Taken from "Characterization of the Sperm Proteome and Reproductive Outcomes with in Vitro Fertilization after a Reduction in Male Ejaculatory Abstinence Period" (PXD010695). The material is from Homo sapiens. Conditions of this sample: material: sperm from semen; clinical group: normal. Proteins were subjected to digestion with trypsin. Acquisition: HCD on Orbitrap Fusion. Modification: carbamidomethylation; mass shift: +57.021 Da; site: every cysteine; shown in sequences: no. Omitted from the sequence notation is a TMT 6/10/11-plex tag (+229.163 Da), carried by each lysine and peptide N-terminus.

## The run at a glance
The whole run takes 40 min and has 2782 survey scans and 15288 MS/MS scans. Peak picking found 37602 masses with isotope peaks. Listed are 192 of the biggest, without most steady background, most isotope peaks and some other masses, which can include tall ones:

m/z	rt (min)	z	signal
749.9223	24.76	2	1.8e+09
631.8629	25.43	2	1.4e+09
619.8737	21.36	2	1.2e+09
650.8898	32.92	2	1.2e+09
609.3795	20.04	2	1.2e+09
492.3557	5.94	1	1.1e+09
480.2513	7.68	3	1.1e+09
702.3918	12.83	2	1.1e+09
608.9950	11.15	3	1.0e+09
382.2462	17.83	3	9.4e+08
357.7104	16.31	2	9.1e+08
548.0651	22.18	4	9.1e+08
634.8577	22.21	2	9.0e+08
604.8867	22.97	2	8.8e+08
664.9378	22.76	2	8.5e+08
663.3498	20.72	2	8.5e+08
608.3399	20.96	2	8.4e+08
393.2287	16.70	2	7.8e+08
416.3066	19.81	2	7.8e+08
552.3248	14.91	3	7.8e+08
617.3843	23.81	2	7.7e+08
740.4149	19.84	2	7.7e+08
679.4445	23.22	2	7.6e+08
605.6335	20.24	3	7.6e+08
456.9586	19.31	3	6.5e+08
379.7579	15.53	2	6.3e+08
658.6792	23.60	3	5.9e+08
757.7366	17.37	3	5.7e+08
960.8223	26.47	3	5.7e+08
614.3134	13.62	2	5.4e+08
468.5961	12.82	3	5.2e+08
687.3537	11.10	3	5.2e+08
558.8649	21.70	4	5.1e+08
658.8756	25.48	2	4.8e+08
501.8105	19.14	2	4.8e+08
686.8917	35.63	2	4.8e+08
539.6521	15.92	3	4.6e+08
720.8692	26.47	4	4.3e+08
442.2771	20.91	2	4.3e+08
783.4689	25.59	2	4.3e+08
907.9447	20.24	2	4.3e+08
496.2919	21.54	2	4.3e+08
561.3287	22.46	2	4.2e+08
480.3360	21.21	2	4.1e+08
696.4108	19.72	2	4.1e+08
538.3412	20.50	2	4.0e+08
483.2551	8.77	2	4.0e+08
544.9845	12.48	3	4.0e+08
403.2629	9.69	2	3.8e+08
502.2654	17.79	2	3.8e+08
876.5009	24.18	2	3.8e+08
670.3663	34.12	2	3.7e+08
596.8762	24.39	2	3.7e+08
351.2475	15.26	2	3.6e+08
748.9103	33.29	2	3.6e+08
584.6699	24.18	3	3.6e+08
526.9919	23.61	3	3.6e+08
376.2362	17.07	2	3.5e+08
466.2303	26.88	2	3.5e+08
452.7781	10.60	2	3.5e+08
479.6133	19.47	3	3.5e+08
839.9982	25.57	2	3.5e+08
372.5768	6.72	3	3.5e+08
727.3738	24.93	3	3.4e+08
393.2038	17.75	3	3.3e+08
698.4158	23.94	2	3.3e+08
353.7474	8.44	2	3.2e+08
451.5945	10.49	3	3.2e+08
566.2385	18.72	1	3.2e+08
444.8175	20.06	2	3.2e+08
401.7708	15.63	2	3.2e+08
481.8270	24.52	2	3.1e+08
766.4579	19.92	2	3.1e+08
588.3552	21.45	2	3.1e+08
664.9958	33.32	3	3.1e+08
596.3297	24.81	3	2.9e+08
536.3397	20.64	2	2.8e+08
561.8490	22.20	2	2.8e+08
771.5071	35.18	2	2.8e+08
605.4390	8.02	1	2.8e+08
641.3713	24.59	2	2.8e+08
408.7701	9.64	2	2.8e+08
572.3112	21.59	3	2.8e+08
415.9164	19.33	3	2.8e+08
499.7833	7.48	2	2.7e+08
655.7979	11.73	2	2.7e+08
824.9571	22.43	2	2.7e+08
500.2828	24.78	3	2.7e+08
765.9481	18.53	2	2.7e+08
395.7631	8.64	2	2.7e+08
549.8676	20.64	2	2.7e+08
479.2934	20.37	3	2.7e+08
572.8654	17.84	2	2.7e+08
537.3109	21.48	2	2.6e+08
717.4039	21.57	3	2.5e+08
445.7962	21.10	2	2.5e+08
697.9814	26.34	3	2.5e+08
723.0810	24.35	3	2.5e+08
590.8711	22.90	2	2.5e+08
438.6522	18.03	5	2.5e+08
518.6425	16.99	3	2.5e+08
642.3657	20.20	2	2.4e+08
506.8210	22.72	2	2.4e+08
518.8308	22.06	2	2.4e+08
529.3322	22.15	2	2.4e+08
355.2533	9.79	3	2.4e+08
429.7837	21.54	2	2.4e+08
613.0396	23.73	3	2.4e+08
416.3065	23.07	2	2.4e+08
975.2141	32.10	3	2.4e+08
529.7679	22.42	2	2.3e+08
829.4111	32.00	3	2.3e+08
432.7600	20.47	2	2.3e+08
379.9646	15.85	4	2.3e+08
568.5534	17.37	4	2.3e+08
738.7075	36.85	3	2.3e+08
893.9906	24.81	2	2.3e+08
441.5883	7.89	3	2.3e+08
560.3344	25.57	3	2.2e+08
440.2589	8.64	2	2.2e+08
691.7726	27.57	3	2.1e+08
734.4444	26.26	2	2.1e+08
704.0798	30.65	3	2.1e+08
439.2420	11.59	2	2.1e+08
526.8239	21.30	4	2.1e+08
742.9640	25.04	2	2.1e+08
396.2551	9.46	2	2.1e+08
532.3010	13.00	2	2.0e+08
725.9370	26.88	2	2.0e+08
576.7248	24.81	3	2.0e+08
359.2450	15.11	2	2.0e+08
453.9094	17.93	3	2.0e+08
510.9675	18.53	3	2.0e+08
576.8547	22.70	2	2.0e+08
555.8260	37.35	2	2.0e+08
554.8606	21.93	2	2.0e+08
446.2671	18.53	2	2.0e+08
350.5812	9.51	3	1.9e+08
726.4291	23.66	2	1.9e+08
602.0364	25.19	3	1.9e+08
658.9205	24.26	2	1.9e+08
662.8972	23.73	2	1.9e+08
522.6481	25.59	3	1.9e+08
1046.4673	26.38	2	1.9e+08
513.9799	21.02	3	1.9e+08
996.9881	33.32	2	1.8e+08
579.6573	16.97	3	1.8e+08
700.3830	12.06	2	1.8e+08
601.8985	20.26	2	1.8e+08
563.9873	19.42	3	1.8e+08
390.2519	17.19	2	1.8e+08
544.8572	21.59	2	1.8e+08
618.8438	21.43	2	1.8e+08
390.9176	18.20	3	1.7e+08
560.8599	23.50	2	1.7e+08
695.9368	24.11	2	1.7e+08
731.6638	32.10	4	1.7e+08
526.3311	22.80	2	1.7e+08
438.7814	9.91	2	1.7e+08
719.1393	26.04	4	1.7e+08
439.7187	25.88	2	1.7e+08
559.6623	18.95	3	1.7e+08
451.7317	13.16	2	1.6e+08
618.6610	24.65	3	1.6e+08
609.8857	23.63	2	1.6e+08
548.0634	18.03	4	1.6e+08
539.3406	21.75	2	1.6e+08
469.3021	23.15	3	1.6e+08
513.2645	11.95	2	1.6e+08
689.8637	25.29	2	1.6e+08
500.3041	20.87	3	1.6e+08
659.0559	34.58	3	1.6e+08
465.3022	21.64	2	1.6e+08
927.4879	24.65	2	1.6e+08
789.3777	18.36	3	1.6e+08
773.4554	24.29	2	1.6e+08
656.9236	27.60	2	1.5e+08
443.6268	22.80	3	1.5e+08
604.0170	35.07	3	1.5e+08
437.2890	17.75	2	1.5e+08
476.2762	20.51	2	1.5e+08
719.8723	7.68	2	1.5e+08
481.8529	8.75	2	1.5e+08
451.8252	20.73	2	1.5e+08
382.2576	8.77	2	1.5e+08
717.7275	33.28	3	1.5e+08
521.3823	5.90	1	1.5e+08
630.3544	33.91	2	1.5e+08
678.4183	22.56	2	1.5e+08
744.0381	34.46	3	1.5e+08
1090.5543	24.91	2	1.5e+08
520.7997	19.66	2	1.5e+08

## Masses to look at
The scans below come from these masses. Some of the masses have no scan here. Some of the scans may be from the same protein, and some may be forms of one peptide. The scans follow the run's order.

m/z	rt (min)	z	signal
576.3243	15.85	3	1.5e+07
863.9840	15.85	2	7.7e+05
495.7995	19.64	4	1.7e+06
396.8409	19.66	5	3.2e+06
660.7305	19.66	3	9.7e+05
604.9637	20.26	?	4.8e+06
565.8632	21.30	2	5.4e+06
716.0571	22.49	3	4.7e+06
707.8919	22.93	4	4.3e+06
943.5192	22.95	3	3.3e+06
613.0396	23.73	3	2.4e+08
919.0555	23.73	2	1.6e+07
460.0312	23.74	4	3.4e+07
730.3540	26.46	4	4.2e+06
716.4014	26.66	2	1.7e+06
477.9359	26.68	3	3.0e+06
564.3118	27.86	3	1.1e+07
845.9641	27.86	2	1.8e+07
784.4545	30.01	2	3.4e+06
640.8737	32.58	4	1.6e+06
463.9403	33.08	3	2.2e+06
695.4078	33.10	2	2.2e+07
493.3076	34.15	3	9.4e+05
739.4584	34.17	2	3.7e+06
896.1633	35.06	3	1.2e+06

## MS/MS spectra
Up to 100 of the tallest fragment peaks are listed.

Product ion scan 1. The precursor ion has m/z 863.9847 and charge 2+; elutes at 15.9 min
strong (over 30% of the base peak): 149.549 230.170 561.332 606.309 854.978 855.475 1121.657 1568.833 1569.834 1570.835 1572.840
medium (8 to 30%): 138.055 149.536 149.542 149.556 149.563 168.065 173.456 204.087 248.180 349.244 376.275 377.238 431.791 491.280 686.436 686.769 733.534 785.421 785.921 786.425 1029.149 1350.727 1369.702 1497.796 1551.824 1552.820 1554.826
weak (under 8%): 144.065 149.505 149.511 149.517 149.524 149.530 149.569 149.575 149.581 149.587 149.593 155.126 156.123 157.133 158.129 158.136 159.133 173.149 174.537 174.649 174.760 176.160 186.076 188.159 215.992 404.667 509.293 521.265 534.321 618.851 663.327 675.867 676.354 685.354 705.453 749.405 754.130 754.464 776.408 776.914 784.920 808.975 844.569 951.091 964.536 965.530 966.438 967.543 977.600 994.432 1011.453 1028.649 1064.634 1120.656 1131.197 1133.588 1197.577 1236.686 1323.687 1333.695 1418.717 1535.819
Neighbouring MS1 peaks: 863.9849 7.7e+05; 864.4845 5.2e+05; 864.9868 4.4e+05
Matched peaks: y1 +K (376.28), y2 +K (733.53), y4 +DE (977.60), y5 +S (1064.63), y6 +G (1121.66), y6^2+ (561.33), y7 +D (1236.69), y7^2+ (618.85), y8 +N (1350.73), y8^2+ (675.87), b1 +F (377.24), b2 +N (491.28), b3 +D (606.31), b4 +G (663.33), b7 +SDE (994.43), b8^2+ +K (676.35), y3-18 (844.57), a1 (349.24), a7 (966.44), precursor-18^2+ (854.98), precursor-17^2+ (855.48), tag ion (230.17)
Putative peptide: FNDGSDEKK [99%]
Protein: ATP synthase F(1) complex subunit alpha, mitochondrial (ATP5F1A, P25705)

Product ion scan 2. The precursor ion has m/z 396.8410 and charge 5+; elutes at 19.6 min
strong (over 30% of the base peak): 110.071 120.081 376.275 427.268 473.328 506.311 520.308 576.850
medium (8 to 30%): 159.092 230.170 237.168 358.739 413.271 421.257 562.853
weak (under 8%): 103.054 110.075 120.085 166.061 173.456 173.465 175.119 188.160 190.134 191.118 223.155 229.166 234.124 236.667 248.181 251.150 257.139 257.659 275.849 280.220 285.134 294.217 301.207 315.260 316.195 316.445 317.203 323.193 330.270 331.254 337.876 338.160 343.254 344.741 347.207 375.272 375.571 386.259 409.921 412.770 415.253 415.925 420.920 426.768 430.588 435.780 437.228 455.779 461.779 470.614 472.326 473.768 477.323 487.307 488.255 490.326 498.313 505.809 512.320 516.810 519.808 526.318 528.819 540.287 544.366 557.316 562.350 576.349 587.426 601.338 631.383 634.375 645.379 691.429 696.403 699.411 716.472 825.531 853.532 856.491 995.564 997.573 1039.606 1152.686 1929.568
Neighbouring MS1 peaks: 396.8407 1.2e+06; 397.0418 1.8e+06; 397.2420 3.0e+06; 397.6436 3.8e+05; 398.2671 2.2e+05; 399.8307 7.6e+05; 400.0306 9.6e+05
Matched peaks: y1 +K (376.28), y2 +P (473.33), y2^2+ (237.17), y3 +A (544.37), y4 +F (691.43), b1 +K (587.43), b1^2+ (294.22), b2 +E (716.47), b2^2+ (358.74), b3 +H (853.53), b3^2+ (427.27), b4 +W (1039.61), b4^2+ (520.31), b4^3+ (347.21), b5 +I (1152.69), b5^2+ (576.85), b6^2+ +H (645.38), b6^3+ (430.59), a3 (825.53), internal IH-28 (223.16), internal IH (251.15), internal HF-28 (257.14), internal HF (285.13), internal HWI (437.23), imm. H (110.07), imm. F (120.08), imm. W (159.09), tag ion (230.17)
Putative peptide: KEHWIHFAPK [99%]
Protein: Dynein axonemal heavy chain 3 (DNAH3, Q8TD57)

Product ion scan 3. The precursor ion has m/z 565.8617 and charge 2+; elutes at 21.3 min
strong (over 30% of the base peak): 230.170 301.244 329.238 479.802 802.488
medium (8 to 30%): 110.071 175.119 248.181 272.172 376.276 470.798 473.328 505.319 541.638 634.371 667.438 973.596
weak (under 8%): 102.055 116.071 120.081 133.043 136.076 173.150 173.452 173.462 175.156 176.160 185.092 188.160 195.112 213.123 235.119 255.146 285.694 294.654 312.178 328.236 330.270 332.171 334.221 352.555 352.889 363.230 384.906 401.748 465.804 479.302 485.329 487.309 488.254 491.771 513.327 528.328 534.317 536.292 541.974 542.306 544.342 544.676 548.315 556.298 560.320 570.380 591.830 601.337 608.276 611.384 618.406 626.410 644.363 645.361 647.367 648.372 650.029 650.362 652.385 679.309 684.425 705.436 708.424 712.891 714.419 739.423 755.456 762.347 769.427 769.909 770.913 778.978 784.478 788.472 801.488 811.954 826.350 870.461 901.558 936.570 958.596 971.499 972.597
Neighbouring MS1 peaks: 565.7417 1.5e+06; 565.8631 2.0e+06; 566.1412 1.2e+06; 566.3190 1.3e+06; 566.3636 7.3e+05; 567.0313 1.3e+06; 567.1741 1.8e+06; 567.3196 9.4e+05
Matched peaks: none
Putative peptide: unidentified

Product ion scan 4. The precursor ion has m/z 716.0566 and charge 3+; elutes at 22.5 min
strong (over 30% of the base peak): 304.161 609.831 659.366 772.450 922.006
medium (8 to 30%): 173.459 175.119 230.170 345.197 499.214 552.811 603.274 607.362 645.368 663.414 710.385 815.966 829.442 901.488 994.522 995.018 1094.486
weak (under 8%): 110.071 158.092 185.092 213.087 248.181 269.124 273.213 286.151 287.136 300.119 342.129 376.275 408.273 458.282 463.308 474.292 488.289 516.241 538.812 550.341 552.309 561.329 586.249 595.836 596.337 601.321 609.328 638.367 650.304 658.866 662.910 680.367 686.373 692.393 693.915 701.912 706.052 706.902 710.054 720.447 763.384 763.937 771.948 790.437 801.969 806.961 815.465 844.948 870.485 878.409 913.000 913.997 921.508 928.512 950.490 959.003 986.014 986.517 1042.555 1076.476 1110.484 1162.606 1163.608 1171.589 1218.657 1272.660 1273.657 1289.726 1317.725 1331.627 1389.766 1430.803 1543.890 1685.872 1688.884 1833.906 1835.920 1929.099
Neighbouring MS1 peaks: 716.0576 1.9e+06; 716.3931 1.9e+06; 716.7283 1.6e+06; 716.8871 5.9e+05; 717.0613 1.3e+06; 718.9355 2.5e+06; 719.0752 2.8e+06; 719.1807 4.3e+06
Matched peaks: y1 +R (175.12), y2 +E (304.16), y4 +PD (516.24), y5 +S (603.27), y7 +LL (829.44), y8 +V (928.51), y9 +N (1042.56), y10 +E (1171.59), y11 +C (1331.63), y12 +K (1688.88), y12^2+ (844.95), y13^2+ +L (901.49), b1 +D (345.20), b2 +L (458.28), b3^2+ +K (408.27), b4^2+ +C (488.29), b5^2+ +E (552.81), b6 +N (1218.66), b6^2+ (609.83), b7 +V (1317.73), b7^2+ (659.37), b8 +L (1430.80), b9 +L (1543.89), b9^2+ (772.45), b10^2+ +S (815.97), b12^2+ +PD (922.01), y1-17 (158.09), y2-18 (286.15), y2-17 (287.14), y4-17 (499.21), y5-17 (586.25), b6-17^2+ (601.32), b8-18^2+ (706.90), b9-17^2+ (763.94), b10-18^2+ (806.96), b12-18^2+ (913.00), a7 (1289.73), precursor-18^3+ (710.05), precursor-17^3+ (710.39), internal SP (185.09), internal PD (213.09), internal SPD (300.12), internal PDE (342.13), tag ion (230.17)
Putative peptide: DLKCENVLLSPDER [99%]
Protein: Testis-specific serine/threonine-protein kinase 6 (TSSK6, Q9BXA6)

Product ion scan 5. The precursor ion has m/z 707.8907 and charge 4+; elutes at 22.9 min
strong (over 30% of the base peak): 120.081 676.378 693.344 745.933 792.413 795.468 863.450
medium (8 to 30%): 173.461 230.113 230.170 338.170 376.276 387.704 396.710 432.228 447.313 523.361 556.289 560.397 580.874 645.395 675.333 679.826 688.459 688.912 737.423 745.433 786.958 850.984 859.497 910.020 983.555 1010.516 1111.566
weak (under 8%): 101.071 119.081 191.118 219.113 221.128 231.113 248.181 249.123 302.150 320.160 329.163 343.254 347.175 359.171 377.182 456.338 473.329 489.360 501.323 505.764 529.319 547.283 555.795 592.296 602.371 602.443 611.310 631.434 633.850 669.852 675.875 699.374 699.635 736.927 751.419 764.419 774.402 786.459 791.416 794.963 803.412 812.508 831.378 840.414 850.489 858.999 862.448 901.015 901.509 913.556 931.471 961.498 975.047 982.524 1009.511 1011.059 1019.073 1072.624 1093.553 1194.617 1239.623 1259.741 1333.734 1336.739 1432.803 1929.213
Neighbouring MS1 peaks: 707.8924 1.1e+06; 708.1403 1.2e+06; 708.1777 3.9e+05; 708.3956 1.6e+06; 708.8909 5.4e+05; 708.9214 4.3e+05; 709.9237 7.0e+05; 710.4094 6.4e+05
Matched peaks: y1 +K (376.28), y2 +A (447.31), y3 +L (560.40), y4 +A (631.43), y5 +G (688.46), y6^2+ +K (523.36), y7^2+ +D (580.87), y8^2+ +E (645.40), y9^2+ +S (688.91), y10^2+ +N (745.93), y11^2+ +V (795.47), y12^2+ +Q (859.50), y13^2+ +T (910.02), y14^2+ +F (983.56), y15^2+ +A (1019.07), b3 +TCT (592.30), b4 +T (693.34), b5 +V (792.41), b6 +A (863.45), b7 +F (1010.52), b8 +T (1111.57), b9 +Q (1239.62), y10-18^2+ (736.93), y10-17^2+ (737.42), y11-18^2+ (786.46), y11-17^2+ (786.96), y12-18^2+ (850.49), y12-17^2+ (850.98), y13-18^2+ (901.02), y13-17^2+ (901.51), y14-17^2+ (975.05), b4-18 (675.33), b5-18 (774.40), b8-18 (1093.55), a5 (764.42), a7 (982.52), internal AF-28 (191.12), internal AF (219.11), internal FT-28 (221.13), internal TQ (230.11), internal FT-18 (231.11), internal FT (249.12), internal AFT-18 (302.15), internal AFT (320.16), internal FTQ-18 (359.17), internal FTQ (377.18), imm. Q (101.07), imm. F (120.08), tag ion (230.17)
Putative peptide: TCTTVAFTQVNSEDKGALAK [99%]
Protein: Large ribosomal subunit protein eL8 (RPL7A, P62424)
Further peaks fit a co-eluting peptide: LSAPTIPEK, 2+, precursor 707.44. Ions: b3 (501.32), y3 (602.37), b6 (812.51), y6 (913.56)

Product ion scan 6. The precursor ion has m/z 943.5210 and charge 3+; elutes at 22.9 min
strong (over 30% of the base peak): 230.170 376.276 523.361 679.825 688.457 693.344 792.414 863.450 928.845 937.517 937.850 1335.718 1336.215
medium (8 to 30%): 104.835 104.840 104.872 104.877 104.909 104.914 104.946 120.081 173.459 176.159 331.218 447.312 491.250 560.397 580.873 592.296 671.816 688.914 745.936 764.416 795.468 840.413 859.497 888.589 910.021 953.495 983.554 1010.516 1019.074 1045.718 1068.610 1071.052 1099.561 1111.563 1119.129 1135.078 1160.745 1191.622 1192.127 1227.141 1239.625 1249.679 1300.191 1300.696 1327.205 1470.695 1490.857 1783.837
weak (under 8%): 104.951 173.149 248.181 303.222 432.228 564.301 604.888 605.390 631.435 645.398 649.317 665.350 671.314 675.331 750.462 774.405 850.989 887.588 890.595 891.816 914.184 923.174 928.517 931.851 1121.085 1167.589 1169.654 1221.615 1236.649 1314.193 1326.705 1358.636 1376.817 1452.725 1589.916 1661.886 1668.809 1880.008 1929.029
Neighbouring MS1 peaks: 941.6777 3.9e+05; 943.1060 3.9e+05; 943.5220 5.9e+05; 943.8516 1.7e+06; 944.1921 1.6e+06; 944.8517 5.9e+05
The same neutral mass as scan 5, at another charge and at about the same time. Shared peaks include that scan's y8^2+, y9^2+, y10^2+, y11^2+, y12^2+, y13^2+, y14^2+ and y15^2+.
Matched peaks: y1 +K (376.28), y2 +A (447.31), y3 +L (560.40), y4 +A (631.44), y5 +G (688.46), y6 +K (1045.72), y6^2+ (523.36), y7 +D (1160.75), y7^2+ (580.87), y8^2+ +E (645.40), y9 +S (1376.82), y9^2+ (688.91), y10 +N (1490.86), y10^2+ (745.94), y11 +V (1589.92), y11^2+ (795.47), y12^2+ +Q (859.50), y13^2+ +T (910.02), y14^2+ +F (983.55), y15^2+ +A (1019.07), y16^2+ +V (1068.61), y17^2+ +T (1119.13), y18^2+ +T (1169.65), y19^2+ +C (1249.68), b1 +T (331.22), b2 +C (491.25), b3 +T (592.30), b4 +T (693.34), b5 +V (792.41), b6 +A (863.45), b7 +F (1010.52), b8 +T (1111.56), b9 +Q (1239.63), b11 +VN (1452.73), b13 +SE (1668.81), b14 +D (1783.84), b15^2+ +K (1071.05), b16^2+ +G (1099.56), b17^2+ +A (1135.08), b18^2+ +L (1191.62), b19^2+ +A (1227.14), y12-17^2+ (850.99), b4-18 (675.33), b5-18 (774.41), b9-18 (1221.62), a1 (303.22), a3 (564.30), a4 (665.35), a5 (764.42), precursor-18^3+ (937.52), precursor-17^3+ (937.85), imm. F (120.08), tag ion (230.17), b18^2+ 13C (1192.13)
Putative peptide: TCTTVAFTQVNSEDKGALAK [99%]
Protein: Large ribosomal subunit protein eL8 (RPL7A, P62424)

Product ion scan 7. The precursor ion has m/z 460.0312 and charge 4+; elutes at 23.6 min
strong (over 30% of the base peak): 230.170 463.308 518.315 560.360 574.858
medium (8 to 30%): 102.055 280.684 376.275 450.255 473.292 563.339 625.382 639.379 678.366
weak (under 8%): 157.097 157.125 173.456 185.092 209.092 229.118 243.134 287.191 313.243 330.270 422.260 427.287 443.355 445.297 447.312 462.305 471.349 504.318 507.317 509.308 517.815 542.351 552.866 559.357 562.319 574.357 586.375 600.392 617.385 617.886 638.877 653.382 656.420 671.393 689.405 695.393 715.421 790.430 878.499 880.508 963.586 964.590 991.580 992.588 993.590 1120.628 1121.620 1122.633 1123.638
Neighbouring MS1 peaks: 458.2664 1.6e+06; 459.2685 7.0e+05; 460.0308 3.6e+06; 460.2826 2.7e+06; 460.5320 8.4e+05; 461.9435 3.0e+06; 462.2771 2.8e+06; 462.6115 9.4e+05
Matched peaks: y1 +K (376.28), y2 +S (463.31), y3 +P (560.36), y3^2+ (280.68), y4 +E (689.41), b1 +G (287.19), b2 +Y (450.26), b3 +L (563.34), b4 +D (678.37), b5^2+ +K (518.32), b6^2+ +L (574.86), b7^2+ +E (639.38), y2-18 (445.30), y3-18 (542.35), y4-18 (671.39), b5-18^2+ (509.31), a2 (422.26), internal PS-28 (157.10), internal PS (185.09), internal LD (229.12), internal LE (243.13), internal KL-28 (443.36), internal KL (471.35), internal DK (473.29), internal LDK (586.38), internal KLE (600.39), internal DKLE (715.42), imm. E (102.06), tag ion (230.17)
Putative peptide: GYLDKLEPSK [99%]
Protein: ATP synthase F(1) complex subunit alpha, mitochondrial (ATP5F1A, P25705)

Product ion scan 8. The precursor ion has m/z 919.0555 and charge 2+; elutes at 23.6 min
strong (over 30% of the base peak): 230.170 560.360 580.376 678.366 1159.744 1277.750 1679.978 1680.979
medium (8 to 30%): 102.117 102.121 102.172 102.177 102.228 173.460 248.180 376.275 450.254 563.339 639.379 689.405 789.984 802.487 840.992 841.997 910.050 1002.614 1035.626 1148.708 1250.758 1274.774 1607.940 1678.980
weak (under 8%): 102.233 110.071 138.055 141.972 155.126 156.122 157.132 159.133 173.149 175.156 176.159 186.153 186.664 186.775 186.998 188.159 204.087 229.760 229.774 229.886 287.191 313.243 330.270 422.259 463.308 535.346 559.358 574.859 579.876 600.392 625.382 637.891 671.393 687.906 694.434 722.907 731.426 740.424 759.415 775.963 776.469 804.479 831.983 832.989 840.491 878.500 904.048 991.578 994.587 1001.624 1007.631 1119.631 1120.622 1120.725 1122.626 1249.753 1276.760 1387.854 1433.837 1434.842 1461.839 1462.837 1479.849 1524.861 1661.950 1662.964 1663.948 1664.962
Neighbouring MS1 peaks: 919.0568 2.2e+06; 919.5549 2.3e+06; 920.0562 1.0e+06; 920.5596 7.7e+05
The same neutral mass as scan 7, at another charge and at about the same time. Recurring here: that scan's b3, b4, b6^2+, b7^2+, y1, y2, y3 and y4.
Matched peaks: y1 +K (376.28), y2 +S (463.31), y3 +P (560.36), y4 +E (689.41), y5 +L (802.49), y6 +K (1159.74), y6^2+ (580.38), y7 +D (1274.77), y7^2+ (637.89), y8 +L (1387.85), y8^2+ (694.43), y9^2+ +Y (775.96), b1 +G (287.19), b2 +Y (450.25), b3 +L (563.34), b4 +D (678.37), b5 +K (1035.63), b6 +L (1148.71), b6^2+ (574.86), b7 +E (1277.75), b7^2+ (639.38), b8^2+ +P (687.91), b9 +S (1461.84), b9^2+ (731.43), y4-18 (671.39), b9-17^2+ (722.91), a2 (422.26), a3 (535.35), a5 (1007.63), a7 (1249.75), a9 (1433.84), precursor-18^2+ (910.05), internal KLE (600.39), tag ion (230.17), y9^2+ 13C (776.47), a7 13C (1250.76), a9 13C (1434.84), b9 13C (1462.84)
Putative peptide: GYLDKLEPSK [99%]
Protein: ATP synthase F(1) complex subunit alpha, mitochondrial (ATP5F1A, P25705)

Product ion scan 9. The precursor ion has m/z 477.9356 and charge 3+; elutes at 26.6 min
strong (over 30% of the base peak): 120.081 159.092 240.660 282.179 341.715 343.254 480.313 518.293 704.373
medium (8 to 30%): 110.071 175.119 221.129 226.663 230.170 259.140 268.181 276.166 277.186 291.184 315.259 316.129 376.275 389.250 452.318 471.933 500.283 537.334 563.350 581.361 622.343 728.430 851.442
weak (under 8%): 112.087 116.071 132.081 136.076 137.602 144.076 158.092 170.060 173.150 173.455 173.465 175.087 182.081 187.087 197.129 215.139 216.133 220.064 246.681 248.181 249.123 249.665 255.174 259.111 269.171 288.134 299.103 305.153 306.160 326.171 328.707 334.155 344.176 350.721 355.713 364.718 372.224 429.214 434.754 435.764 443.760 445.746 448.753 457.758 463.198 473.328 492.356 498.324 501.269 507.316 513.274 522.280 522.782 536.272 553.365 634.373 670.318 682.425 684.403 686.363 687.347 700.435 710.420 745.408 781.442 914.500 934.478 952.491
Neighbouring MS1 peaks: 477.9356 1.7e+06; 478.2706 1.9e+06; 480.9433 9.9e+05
Matched peaks: y1 +R (175.12), y2 +T (276.17), y3 +I (389.25), y4 +E (518.29), y5 +W (704.37), y6 +F (851.44), y7 +T (952.49), b1 +I (343.25), b2 +H (480.31), b2^2+ (240.66), b3 +T (581.36), b3^2+ (291.18), b4 +F (728.43), b4^2+ (364.72), b5 +W (914.50), b5^2+ (457.76), b6^2+ +E (522.28), y1-17 (158.09), y2-17 (259.14), y3-17 (372.22), y4-18 (500.28), y4-17 (501.27), y5-18 (686.36), y5-17 (687.35), y5-17^2+ (344.18), y7-18 (934.48), y8-18^2+ (536.27), b3-18 (563.35), b3-18^2+ (282.18), b4-18 (710.42), b4-18^2+ (355.71), b5-18^2+ (448.75), b6-18^2+ (513.27), a1 (315.26), a2 (452.32), a3 (553.37), a4 (700.44), precursor-18^3+ (471.93), internal IT-18 (197.13), internal IT (215.14), internal TF-28 (221.13), internal TF (249.12), internal WE-28 (288.13), internal FW-28 (306.16), internal WE (316.13), internal FW (334.16), internal WEI (429.21), internal FWE (463.20), imm. H (110.07), imm. R-17 (112.09), imm. F (120.08), imm. W (159.09), tag ion (230.17), b6^2+ 13C (522.78)
Putative peptide: IHTFWEITR [99%]
Protein: Dynein regulatory complex subunit 4 (GAS8, O95995)

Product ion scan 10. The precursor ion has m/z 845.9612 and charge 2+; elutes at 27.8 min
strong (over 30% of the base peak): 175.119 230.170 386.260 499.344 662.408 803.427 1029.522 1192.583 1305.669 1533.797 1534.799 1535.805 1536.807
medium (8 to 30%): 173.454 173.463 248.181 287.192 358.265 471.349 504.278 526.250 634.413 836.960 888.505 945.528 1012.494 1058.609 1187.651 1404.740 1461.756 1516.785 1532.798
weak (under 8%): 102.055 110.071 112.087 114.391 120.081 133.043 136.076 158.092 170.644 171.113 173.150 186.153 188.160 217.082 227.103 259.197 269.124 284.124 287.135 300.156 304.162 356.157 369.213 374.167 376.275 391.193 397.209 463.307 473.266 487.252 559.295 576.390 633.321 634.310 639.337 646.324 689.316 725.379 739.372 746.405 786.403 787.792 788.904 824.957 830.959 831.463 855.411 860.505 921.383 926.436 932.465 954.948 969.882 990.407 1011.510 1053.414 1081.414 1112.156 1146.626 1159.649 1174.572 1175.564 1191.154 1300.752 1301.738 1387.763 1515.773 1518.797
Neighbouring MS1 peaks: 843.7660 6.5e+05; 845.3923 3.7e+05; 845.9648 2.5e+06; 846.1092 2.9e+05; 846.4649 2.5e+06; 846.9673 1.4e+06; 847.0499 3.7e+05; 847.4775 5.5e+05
Matched peaks: y1 +R (175.12), y2 +E (304.16), y3 +S (391.19), y4 +L (504.28), y5 +E (633.32), y6 +L (746.41), y7 +G (803.43), y8 +E (932.47), y9 +P (1029.52), y10 +Y (1192.58), y11 +L (1305.67), y12 +V (1404.74), b1 +G (287.19), b2 +V (386.26), b3 +L (499.34), b4 +Y (662.41), b6 +PE (888.51), b7 +G (945.53), b8 +L (1058.61), b9 +E (1187.65), b11 +LS (1387.76), y1-17 (158.09), y2-17 (287.14), y3-17 (374.17), y4-17 (487.25), y7-17 (786.40), y9-18 (1011.51), y9-17 (1012.49), y10-18 (1174.57), y10-17 (1175.56), a1 (259.20), a2 (358.27), a3 (471.35), a4 (634.41), a6 (860.51), precursor-18^2+ (836.96), internal GL (171.11), internal SE (217.08), internal PE (227.10), internal PEG (284.12), internal EGL (300.16), internal PEGL (397.21), internal PEGLE (526.25), internal PEGLEL (639.34), imm. E (102.06), imm. R-17 (112.09), imm. Y (136.08), tag ion (230.17)
Putative peptide: GVLYPEGLELSER [99%]
Protein: Testis-specific serine/threonine-protein kinase 6 (TSSK6, Q9BXA6)

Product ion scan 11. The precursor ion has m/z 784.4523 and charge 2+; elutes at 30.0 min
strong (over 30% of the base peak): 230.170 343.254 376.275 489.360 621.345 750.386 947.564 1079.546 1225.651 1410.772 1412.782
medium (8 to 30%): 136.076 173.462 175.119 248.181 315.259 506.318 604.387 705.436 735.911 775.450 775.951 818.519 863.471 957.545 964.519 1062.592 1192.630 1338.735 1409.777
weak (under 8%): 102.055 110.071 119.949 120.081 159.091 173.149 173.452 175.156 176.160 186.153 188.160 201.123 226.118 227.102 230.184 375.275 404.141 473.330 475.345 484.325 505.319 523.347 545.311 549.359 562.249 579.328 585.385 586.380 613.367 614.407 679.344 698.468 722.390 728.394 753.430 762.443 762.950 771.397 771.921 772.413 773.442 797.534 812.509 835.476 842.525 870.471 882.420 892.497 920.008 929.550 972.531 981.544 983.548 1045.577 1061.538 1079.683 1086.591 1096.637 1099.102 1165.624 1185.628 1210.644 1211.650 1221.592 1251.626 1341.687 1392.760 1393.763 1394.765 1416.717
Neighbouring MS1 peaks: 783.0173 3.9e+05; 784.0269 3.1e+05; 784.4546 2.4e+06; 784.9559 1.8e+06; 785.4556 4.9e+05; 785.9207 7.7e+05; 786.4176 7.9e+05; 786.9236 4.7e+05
Matched peaks: y1 +K (376.28), y2 +L (489.36), y3 +D (604.39), y4 +T (705.44), y5 +I (818.52), y6 +E (947.56), y7 +D (1062.59), y8 +Y (1225.65), b1 +I (343.25), b2 +Y (506.32), b3 +D (621.35), b4 +E (750.39), b5 +I (863.47), b6 +T (964.52), b7 +D (1079.55), b8 +L (1192.63), y3-18 (586.38), y6-18 (929.55), b7-18 (1061.54), a1 (315.26), a4 (722.39), a5 (835.48), precursor-18^2+ (775.45), imm. E (102.06), imm. Y (136.08), tag ion (230.17), precursor-18^2+ 13C (775.95)
Putative peptide: IYDEITDLK [99%]
Protein: Dynein axonemal heavy chain 3 (DNAH3, Q8TD57)

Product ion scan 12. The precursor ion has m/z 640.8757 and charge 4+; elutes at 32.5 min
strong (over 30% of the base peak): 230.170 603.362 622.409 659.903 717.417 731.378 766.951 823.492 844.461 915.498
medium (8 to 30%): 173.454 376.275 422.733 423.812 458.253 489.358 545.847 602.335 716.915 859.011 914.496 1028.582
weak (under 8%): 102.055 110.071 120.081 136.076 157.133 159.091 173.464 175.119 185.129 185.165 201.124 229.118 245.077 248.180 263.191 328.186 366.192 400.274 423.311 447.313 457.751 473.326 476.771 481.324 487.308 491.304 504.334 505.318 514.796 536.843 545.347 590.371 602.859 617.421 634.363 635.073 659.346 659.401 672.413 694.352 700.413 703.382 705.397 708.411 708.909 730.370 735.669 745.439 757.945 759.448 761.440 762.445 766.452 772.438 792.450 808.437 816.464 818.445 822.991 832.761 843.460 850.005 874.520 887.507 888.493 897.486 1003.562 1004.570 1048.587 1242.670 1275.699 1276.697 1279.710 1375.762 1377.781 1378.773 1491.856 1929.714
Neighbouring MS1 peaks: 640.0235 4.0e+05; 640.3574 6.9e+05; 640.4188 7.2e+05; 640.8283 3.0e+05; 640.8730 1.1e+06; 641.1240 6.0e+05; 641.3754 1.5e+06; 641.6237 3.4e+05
Matched peaks: y1 +K (376.28), y2 +L (489.36), y3^2+ +K (423.81), y4^2+ +D (481.32), y5^2+ +E (545.85), y6^2+ +D (603.36), y7^2+ +L (659.90), y8^2+ +D (717.42), y9^2+ +V (766.95), y10^2+ +L (823.49), y11^2+ +A (859.01), b2 +GL (400.27), b3 +S (487.31), b4 +D (602.34), b5 +E (731.38), b6 +L (844.46), b7 +A (915.50), b8 +L (1028.58), b10 +VD (1242.67), y5-18^2+ (536.84), y8-18^2+ (708.41), y8-17^2+ (708.91), y9-18^2+ (757.95), y11-18^2+ (850.01), b7-18 (897.49), a5 (703.38), a6 (816.46), a7 (887.51), internal LA-28 (157.13), internal LA (185.13), internal LS (201.12), internal DL (229.12), internal DE (245.08), internal LVD (328.19), imm. E (102.06), tag ion (230.17)
Putative peptide: GLSDELALVDLDEDKLK [99%]
Protein: L-lactate dehydrogenase A-like 6B (LDHAL6B, Q9BYZ2)

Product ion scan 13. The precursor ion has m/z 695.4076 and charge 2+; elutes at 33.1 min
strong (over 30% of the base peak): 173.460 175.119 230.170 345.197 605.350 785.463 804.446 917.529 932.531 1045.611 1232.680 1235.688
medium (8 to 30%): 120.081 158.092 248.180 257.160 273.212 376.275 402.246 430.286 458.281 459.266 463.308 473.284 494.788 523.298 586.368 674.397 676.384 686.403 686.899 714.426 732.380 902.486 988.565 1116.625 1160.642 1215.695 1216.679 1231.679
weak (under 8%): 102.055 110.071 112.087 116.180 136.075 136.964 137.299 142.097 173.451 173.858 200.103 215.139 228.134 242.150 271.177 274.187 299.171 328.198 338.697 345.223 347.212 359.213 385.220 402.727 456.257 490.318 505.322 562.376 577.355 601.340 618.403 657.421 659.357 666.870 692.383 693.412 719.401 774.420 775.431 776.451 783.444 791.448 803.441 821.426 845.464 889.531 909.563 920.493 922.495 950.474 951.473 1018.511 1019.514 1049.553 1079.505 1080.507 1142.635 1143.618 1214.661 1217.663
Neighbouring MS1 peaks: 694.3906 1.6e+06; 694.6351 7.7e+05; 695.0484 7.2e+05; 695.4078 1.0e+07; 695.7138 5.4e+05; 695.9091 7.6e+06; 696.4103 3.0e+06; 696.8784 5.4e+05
Matched peaks: y1 +R (175.12), y2 +V (274.19), y3 +A (345.22), y4 +G (402.25), y5 +A (473.28), y6 +I (586.37), y7 +Q (714.43), y8 +A (785.46), y9 +F (932.53), y10 +L (1045.61), b1 +D (345.20), b2 +L (458.28), b3 +F (605.35), b4 +A (676.38), b5 +Q (804.45), b6 +I (917.53), b7 +A (988.57), b9 +GA (1116.63), b10 +V (1215.70), y1-17 (158.09), y2-17 (257.16), y3-17 (328.20), y4-17 (385.22), y5-17 (456.26), a2 (430.29), a3 (577.36), a5 (776.45), a6 (889.53), precursor-18^2+ (686.40), precursor-17^2+ (686.90), internal AQ (200.10), internal GAV (228.13), internal QI (242.15), internal AGAV (299.17), imm. R-17 (112.09), imm. F (120.08), tag ion (230.17)
Putative peptide: DLFAQIAGAVR [99%]
Protein: Testis-specific serine/threonine-protein kinase 6 (TSSK6, Q9BXA6)

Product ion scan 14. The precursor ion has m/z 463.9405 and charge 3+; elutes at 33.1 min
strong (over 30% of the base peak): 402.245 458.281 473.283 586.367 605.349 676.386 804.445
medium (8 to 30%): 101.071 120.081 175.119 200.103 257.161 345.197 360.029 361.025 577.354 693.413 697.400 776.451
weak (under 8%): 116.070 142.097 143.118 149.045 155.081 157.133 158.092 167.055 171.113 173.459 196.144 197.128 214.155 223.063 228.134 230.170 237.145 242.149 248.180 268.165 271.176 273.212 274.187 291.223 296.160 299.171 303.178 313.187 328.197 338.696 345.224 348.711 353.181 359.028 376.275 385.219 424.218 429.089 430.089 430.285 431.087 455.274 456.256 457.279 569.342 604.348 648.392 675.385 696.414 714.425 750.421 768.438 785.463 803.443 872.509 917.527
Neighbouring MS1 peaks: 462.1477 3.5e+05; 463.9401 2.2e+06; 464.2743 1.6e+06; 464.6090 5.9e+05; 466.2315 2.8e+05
The same neutral mass as scan 13, at another charge and at about the same time. Shared peaks include scan 13's y1, y2, y3, y4, y5, y6, y7 and y8.
Matched peaks: y1 +R (175.12), y2 +V (274.19), y3 +A (345.22), y4 +G (402.25), y5 +A (473.28), y5^2+ (237.15), y6 +I (586.37), y7 +Q (714.43), y8 +A (785.46), b1 +D (345.20), b2 +L (458.28), b3 +F (605.35), b4 +A (676.39), b5 +Q (804.45), b6 +I (917.53), y1-17 (158.09), y2-17 (257.16), y3-17 (328.20), y4-17 (385.22), y5-17 (456.26), y6-17 (569.34), y7-17 (697.40), y8-17 (768.44), a2 (430.29), a3 (577.35), a4 (648.39), a5 (776.45), internal AV-28 (143.12), internal AV (171.11), internal AQ (200.10), internal QI-28 (214.16), internal GAV (228.13), internal QI (242.15), internal AGAV (299.17), internal AQI (313.19), imm. Q (101.07), imm. F (120.08), tag ion (230.17)
Putative peptide: DLFAQIAGAVR [99%]
Protein: Testis-specific serine/threonine-protein kinase 6 (TSSK6, Q9BXA6)

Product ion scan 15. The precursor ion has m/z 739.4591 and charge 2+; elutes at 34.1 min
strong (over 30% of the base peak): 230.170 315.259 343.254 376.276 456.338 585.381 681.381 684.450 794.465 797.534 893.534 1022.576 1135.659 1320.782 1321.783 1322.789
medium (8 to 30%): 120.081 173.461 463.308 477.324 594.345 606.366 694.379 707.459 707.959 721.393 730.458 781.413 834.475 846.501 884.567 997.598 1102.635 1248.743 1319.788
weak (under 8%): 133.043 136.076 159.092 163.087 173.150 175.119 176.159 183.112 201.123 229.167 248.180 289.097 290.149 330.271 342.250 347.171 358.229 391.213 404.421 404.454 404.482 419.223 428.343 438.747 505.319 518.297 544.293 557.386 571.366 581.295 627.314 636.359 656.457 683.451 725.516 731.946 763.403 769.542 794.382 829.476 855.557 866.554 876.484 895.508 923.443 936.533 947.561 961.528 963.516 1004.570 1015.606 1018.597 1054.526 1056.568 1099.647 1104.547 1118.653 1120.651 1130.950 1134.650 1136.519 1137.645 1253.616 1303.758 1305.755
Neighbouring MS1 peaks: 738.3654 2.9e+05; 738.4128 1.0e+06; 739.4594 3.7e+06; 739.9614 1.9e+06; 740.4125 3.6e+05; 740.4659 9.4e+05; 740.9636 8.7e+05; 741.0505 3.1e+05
Matched peaks: y1 +K (376.28), y2 +S (463.31), y3 +M (594.35), y4 +S (681.38), y5 +L (794.47), y6 +V (893.53), y7 +E (1022.58), y8 +L (1135.66), b1 +I (343.25), b2 +L (456.34), b3 +E (585.38), b4 +V (684.45), b5 +L (797.53), b6 +S (884.57), b7 +M (1015.61), b8 +S (1102.64), y7-18 (1004.57), b6-18 (866.55), b7-18 (997.60), a1 (315.26), a2 (428.34), a3 (557.39), a4 (656.46), a5 (769.54), precursor-18^2+ (730.46), internal LS-18 (183.11), internal LS (201.12), tag ion (230.17)
Putative peptide: ILEVLSMSK [99%]
Protein: Dynein axonemal heavy chain 3 (DNAH3, Q8TD57)

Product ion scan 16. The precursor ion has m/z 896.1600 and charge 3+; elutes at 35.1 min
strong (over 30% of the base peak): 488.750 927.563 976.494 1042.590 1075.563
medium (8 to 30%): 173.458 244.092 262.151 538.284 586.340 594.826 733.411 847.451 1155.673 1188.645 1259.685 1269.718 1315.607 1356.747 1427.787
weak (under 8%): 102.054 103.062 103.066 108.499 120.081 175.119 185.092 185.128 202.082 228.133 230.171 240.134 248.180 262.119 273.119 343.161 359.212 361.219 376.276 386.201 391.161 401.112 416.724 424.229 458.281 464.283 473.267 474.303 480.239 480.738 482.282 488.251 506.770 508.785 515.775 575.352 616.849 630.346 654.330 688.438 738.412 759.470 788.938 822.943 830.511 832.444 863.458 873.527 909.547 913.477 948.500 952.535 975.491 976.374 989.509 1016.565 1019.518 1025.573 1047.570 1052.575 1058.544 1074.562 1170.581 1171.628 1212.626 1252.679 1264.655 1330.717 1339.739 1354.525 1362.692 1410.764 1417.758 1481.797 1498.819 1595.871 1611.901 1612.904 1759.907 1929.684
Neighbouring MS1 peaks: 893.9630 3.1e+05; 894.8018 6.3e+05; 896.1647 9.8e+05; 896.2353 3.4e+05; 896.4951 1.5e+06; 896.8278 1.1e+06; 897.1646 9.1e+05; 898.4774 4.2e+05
Matched peaks: y1 +R (175.12), y2 +S (262.15), y3 +V (361.22), y4 +L (474.30), y5 +T (575.35), y6 +L (688.44), y7 +A (759.47), y8 +A (830.51), y9 +P (927.56), y9^2+ (464.28), y10 +D (1042.59), y11 +L (1155.67), y12 +N (1269.72), y13 +S (1356.75), y14 +A (1427.79), y15 +A (1498.82), y16 +L (1611.90), b1 +E (359.21), b2 +V (458.28), b3 +Q (586.34), b4 +F (733.41), b5 +N (847.45), b6 +E (976.49), b7 +V (1075.56), b8 +L (1188.65), b9 +A (1259.69), b10 +A (1330.72), b11 +S (1417.76), b14 +NLD (1759.91), y9-18 (909.55), y12-17 (1252.68), y14-17 (1410.76), y15-17 (1481.80), b7-17 (1058.54), b8-17 (1171.63), a6 (948.50), a7 (1047.57), internal LA (185.13), internal SN (202.08), internal VQ (228.13), internal PAA (240.13), internal NE (244.09), internal FN (262.12), internal ASN (273.12), internal NEV (343.16), internal ASNL (386.20), internal FNE (391.16), imm. E (102.05), imm. F (120.08), tag ion (230.17), y16 13C (1612.90)
Putative peptide: EVQFNEVLAASNLDPAALTLVSR [99%]
Protein: Dynein regulatory complex subunit 4 (GAS8, O95995)

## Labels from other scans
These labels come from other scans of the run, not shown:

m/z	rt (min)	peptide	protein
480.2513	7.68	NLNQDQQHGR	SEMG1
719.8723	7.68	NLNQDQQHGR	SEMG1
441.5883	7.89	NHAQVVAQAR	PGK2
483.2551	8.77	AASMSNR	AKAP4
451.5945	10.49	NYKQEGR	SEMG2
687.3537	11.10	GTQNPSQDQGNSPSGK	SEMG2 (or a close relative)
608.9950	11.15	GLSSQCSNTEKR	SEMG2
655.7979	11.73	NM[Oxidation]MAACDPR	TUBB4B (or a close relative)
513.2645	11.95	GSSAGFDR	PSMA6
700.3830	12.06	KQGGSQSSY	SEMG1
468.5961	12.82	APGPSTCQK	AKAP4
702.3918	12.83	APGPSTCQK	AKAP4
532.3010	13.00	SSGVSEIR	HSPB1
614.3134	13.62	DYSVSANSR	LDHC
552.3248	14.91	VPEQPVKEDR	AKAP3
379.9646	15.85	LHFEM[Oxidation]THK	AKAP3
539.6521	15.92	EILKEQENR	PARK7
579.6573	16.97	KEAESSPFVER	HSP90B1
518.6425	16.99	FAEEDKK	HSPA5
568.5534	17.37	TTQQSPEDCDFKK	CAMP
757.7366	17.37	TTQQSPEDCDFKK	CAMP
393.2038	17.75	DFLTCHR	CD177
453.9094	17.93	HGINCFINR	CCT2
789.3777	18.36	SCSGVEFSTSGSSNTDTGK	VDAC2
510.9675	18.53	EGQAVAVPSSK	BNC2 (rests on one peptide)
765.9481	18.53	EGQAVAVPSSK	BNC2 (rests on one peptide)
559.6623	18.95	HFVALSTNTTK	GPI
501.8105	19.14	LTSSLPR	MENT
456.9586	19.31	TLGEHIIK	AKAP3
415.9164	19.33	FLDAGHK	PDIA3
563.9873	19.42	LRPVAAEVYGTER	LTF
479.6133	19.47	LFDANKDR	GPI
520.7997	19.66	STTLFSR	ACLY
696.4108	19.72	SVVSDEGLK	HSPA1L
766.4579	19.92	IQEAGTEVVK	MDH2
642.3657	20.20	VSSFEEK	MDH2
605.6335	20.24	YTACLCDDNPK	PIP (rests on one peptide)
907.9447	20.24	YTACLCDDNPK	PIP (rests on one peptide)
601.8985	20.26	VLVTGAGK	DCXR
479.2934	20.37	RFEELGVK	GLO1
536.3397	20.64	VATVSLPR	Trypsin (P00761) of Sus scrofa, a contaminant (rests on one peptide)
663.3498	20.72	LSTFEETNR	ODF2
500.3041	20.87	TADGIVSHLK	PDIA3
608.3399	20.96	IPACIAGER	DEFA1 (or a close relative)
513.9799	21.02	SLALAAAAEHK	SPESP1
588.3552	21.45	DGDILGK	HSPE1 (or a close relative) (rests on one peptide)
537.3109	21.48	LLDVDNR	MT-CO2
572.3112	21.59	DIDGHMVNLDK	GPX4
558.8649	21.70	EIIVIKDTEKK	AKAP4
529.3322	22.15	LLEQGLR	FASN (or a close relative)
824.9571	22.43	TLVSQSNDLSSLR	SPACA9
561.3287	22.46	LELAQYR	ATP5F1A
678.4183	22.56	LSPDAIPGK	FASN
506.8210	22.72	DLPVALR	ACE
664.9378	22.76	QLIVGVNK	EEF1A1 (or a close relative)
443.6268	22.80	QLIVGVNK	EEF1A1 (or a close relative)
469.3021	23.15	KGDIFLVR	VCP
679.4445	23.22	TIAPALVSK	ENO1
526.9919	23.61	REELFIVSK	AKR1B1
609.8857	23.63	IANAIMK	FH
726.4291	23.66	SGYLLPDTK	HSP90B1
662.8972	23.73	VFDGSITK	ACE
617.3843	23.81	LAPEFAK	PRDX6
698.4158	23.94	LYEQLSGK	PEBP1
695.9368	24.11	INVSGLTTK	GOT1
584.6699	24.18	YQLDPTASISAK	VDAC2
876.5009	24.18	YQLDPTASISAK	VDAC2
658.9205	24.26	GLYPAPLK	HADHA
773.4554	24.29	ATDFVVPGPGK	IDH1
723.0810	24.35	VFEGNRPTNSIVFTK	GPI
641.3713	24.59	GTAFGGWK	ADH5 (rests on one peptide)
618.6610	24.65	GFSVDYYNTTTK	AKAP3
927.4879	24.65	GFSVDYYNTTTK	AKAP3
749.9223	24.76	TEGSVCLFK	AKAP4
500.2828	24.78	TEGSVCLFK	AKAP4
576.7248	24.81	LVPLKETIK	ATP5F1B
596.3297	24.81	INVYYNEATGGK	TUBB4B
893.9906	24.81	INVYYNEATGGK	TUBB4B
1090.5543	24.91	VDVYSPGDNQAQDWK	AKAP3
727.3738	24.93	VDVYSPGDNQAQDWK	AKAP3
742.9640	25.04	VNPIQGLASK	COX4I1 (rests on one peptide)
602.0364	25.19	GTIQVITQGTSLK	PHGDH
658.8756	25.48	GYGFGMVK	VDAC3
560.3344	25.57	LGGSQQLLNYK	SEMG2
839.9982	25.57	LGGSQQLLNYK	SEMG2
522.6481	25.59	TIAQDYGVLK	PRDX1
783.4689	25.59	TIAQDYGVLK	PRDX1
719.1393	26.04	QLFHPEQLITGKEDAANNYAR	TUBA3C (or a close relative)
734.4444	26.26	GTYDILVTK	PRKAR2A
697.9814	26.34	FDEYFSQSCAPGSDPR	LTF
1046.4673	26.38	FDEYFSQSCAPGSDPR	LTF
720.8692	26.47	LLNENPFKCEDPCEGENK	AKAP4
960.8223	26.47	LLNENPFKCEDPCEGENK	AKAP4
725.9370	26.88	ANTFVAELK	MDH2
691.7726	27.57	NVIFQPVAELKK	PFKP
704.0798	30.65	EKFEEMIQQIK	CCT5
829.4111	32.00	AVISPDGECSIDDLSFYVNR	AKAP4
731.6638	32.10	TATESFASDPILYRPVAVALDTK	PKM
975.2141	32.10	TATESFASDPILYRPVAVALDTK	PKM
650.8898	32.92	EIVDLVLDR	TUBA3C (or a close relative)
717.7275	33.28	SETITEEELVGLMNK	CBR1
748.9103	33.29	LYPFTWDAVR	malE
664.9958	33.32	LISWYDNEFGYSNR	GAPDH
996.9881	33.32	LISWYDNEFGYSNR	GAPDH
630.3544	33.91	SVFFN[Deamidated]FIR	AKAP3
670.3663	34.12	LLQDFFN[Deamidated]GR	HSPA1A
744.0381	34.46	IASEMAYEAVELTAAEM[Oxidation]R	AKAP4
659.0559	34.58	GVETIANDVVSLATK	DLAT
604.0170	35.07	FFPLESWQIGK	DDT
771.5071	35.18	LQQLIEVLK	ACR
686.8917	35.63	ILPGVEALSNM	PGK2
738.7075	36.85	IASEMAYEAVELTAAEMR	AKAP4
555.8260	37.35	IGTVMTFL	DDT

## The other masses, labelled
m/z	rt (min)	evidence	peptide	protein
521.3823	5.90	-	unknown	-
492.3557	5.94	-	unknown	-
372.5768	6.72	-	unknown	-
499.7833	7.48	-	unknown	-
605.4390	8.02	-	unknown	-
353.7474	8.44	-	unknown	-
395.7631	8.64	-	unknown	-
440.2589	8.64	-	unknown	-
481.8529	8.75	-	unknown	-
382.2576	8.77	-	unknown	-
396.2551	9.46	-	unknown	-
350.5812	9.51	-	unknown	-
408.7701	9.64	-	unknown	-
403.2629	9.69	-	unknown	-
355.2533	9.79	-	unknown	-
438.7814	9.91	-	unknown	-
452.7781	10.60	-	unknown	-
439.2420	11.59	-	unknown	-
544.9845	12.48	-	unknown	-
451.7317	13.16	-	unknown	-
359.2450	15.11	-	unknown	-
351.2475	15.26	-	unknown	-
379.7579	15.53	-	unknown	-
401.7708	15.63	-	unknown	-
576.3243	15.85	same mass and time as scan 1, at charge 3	FNDGSDEKK	ATP5F1A
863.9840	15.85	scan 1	FNDGSDEKK	ATP5F1A
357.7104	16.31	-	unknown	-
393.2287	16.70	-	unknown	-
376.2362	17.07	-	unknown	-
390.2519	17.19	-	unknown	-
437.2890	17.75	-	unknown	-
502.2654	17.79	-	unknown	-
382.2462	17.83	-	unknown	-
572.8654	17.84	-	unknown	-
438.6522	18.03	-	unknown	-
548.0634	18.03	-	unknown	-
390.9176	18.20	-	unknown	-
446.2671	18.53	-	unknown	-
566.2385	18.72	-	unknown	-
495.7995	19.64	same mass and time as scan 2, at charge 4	KEHWIHFAPK	DNAH3
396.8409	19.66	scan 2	KEHWIHFAPK	DNAH3
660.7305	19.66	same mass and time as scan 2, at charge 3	KEHWIHFAPK	DNAH3
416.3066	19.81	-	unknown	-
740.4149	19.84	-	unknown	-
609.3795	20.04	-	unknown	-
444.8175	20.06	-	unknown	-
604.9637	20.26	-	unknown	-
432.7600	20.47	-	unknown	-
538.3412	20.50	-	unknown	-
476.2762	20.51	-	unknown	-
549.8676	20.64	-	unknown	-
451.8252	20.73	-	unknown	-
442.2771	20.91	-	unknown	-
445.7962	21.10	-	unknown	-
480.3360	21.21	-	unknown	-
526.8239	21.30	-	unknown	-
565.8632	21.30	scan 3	unknown	-
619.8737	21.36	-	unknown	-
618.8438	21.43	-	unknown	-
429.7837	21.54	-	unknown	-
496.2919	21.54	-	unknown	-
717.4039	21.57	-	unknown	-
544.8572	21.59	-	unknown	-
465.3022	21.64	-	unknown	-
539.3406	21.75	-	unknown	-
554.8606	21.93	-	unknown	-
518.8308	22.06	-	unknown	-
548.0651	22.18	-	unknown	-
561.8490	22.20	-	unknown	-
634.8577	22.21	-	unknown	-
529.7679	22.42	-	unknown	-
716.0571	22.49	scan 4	DLKCENVLLSPDER	TSSK6
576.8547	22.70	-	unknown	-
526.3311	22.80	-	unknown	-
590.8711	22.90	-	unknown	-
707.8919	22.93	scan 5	TCTTVAFTQVNSEDKGALAK	RPL7A
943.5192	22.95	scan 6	TCTTVAFTQVNSEDKGALAK	RPL7A
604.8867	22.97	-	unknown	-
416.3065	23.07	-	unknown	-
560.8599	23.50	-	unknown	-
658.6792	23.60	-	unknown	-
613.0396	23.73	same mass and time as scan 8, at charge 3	GYLDKLEPSK	ATP5F1A
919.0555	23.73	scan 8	GYLDKLEPSK	ATP5F1A
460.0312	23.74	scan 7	GYLDKLEPSK	ATP5F1A
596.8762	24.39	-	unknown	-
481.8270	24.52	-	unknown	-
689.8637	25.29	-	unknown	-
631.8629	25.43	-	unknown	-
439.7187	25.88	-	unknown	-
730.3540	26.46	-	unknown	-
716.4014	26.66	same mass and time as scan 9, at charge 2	IHTFWEITR	GAS8
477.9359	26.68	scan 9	IHTFWEITR	GAS8
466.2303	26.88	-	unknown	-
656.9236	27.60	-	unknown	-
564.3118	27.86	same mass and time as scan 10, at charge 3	GVLYPEGLELSER	TSSK6
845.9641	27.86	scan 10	GVLYPEGLELSER	TSSK6
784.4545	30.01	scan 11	IYDEITDLK	DNAH3
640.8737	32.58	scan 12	GLSDELALVDLDEDKLK	LDHAL6B
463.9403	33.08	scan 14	DLFAQIAGAVR	TSSK6
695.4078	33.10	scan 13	DLFAQIAGAVR	TSSK6
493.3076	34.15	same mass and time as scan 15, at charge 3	ILEVLSMSK	DNAH3
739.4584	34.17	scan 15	ILEVLSMSK	DNAH3
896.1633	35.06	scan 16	EVQFNEVLAASNLDPAALTLVSR	GAS8

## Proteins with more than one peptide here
- Scans 1, 7 and 8: 2 peptides of ATP synthase F(1) complex subunit alpha, mitochondrial (ATP5F1A, P25705). These scans cover residues 232-240 and 494-503 of its 553 residues.
- Scans 2, 11 and 15: 3 peptides of Dynein axonemal heavy chain 3 (DNAH3, Q8TD57). These scans cover residues 416-425, 2375-2383 and 3242-3250 of its 4116 residues.
- Scans 4, 10, 13 and 14: 3 peptides of Testis-specific serine/threonine-protein kinase 6 (TSSK6, Q9BXA6). These scans cover residues 114-124, 135-148 and 227-239 of its 273 residues.
- Scans 9 and 16: 2 peptides of Dynein regulatory complex subunit 4 (GAS8, O95995). These scans cover residues 59-67 and 382-404 of its 478 residues.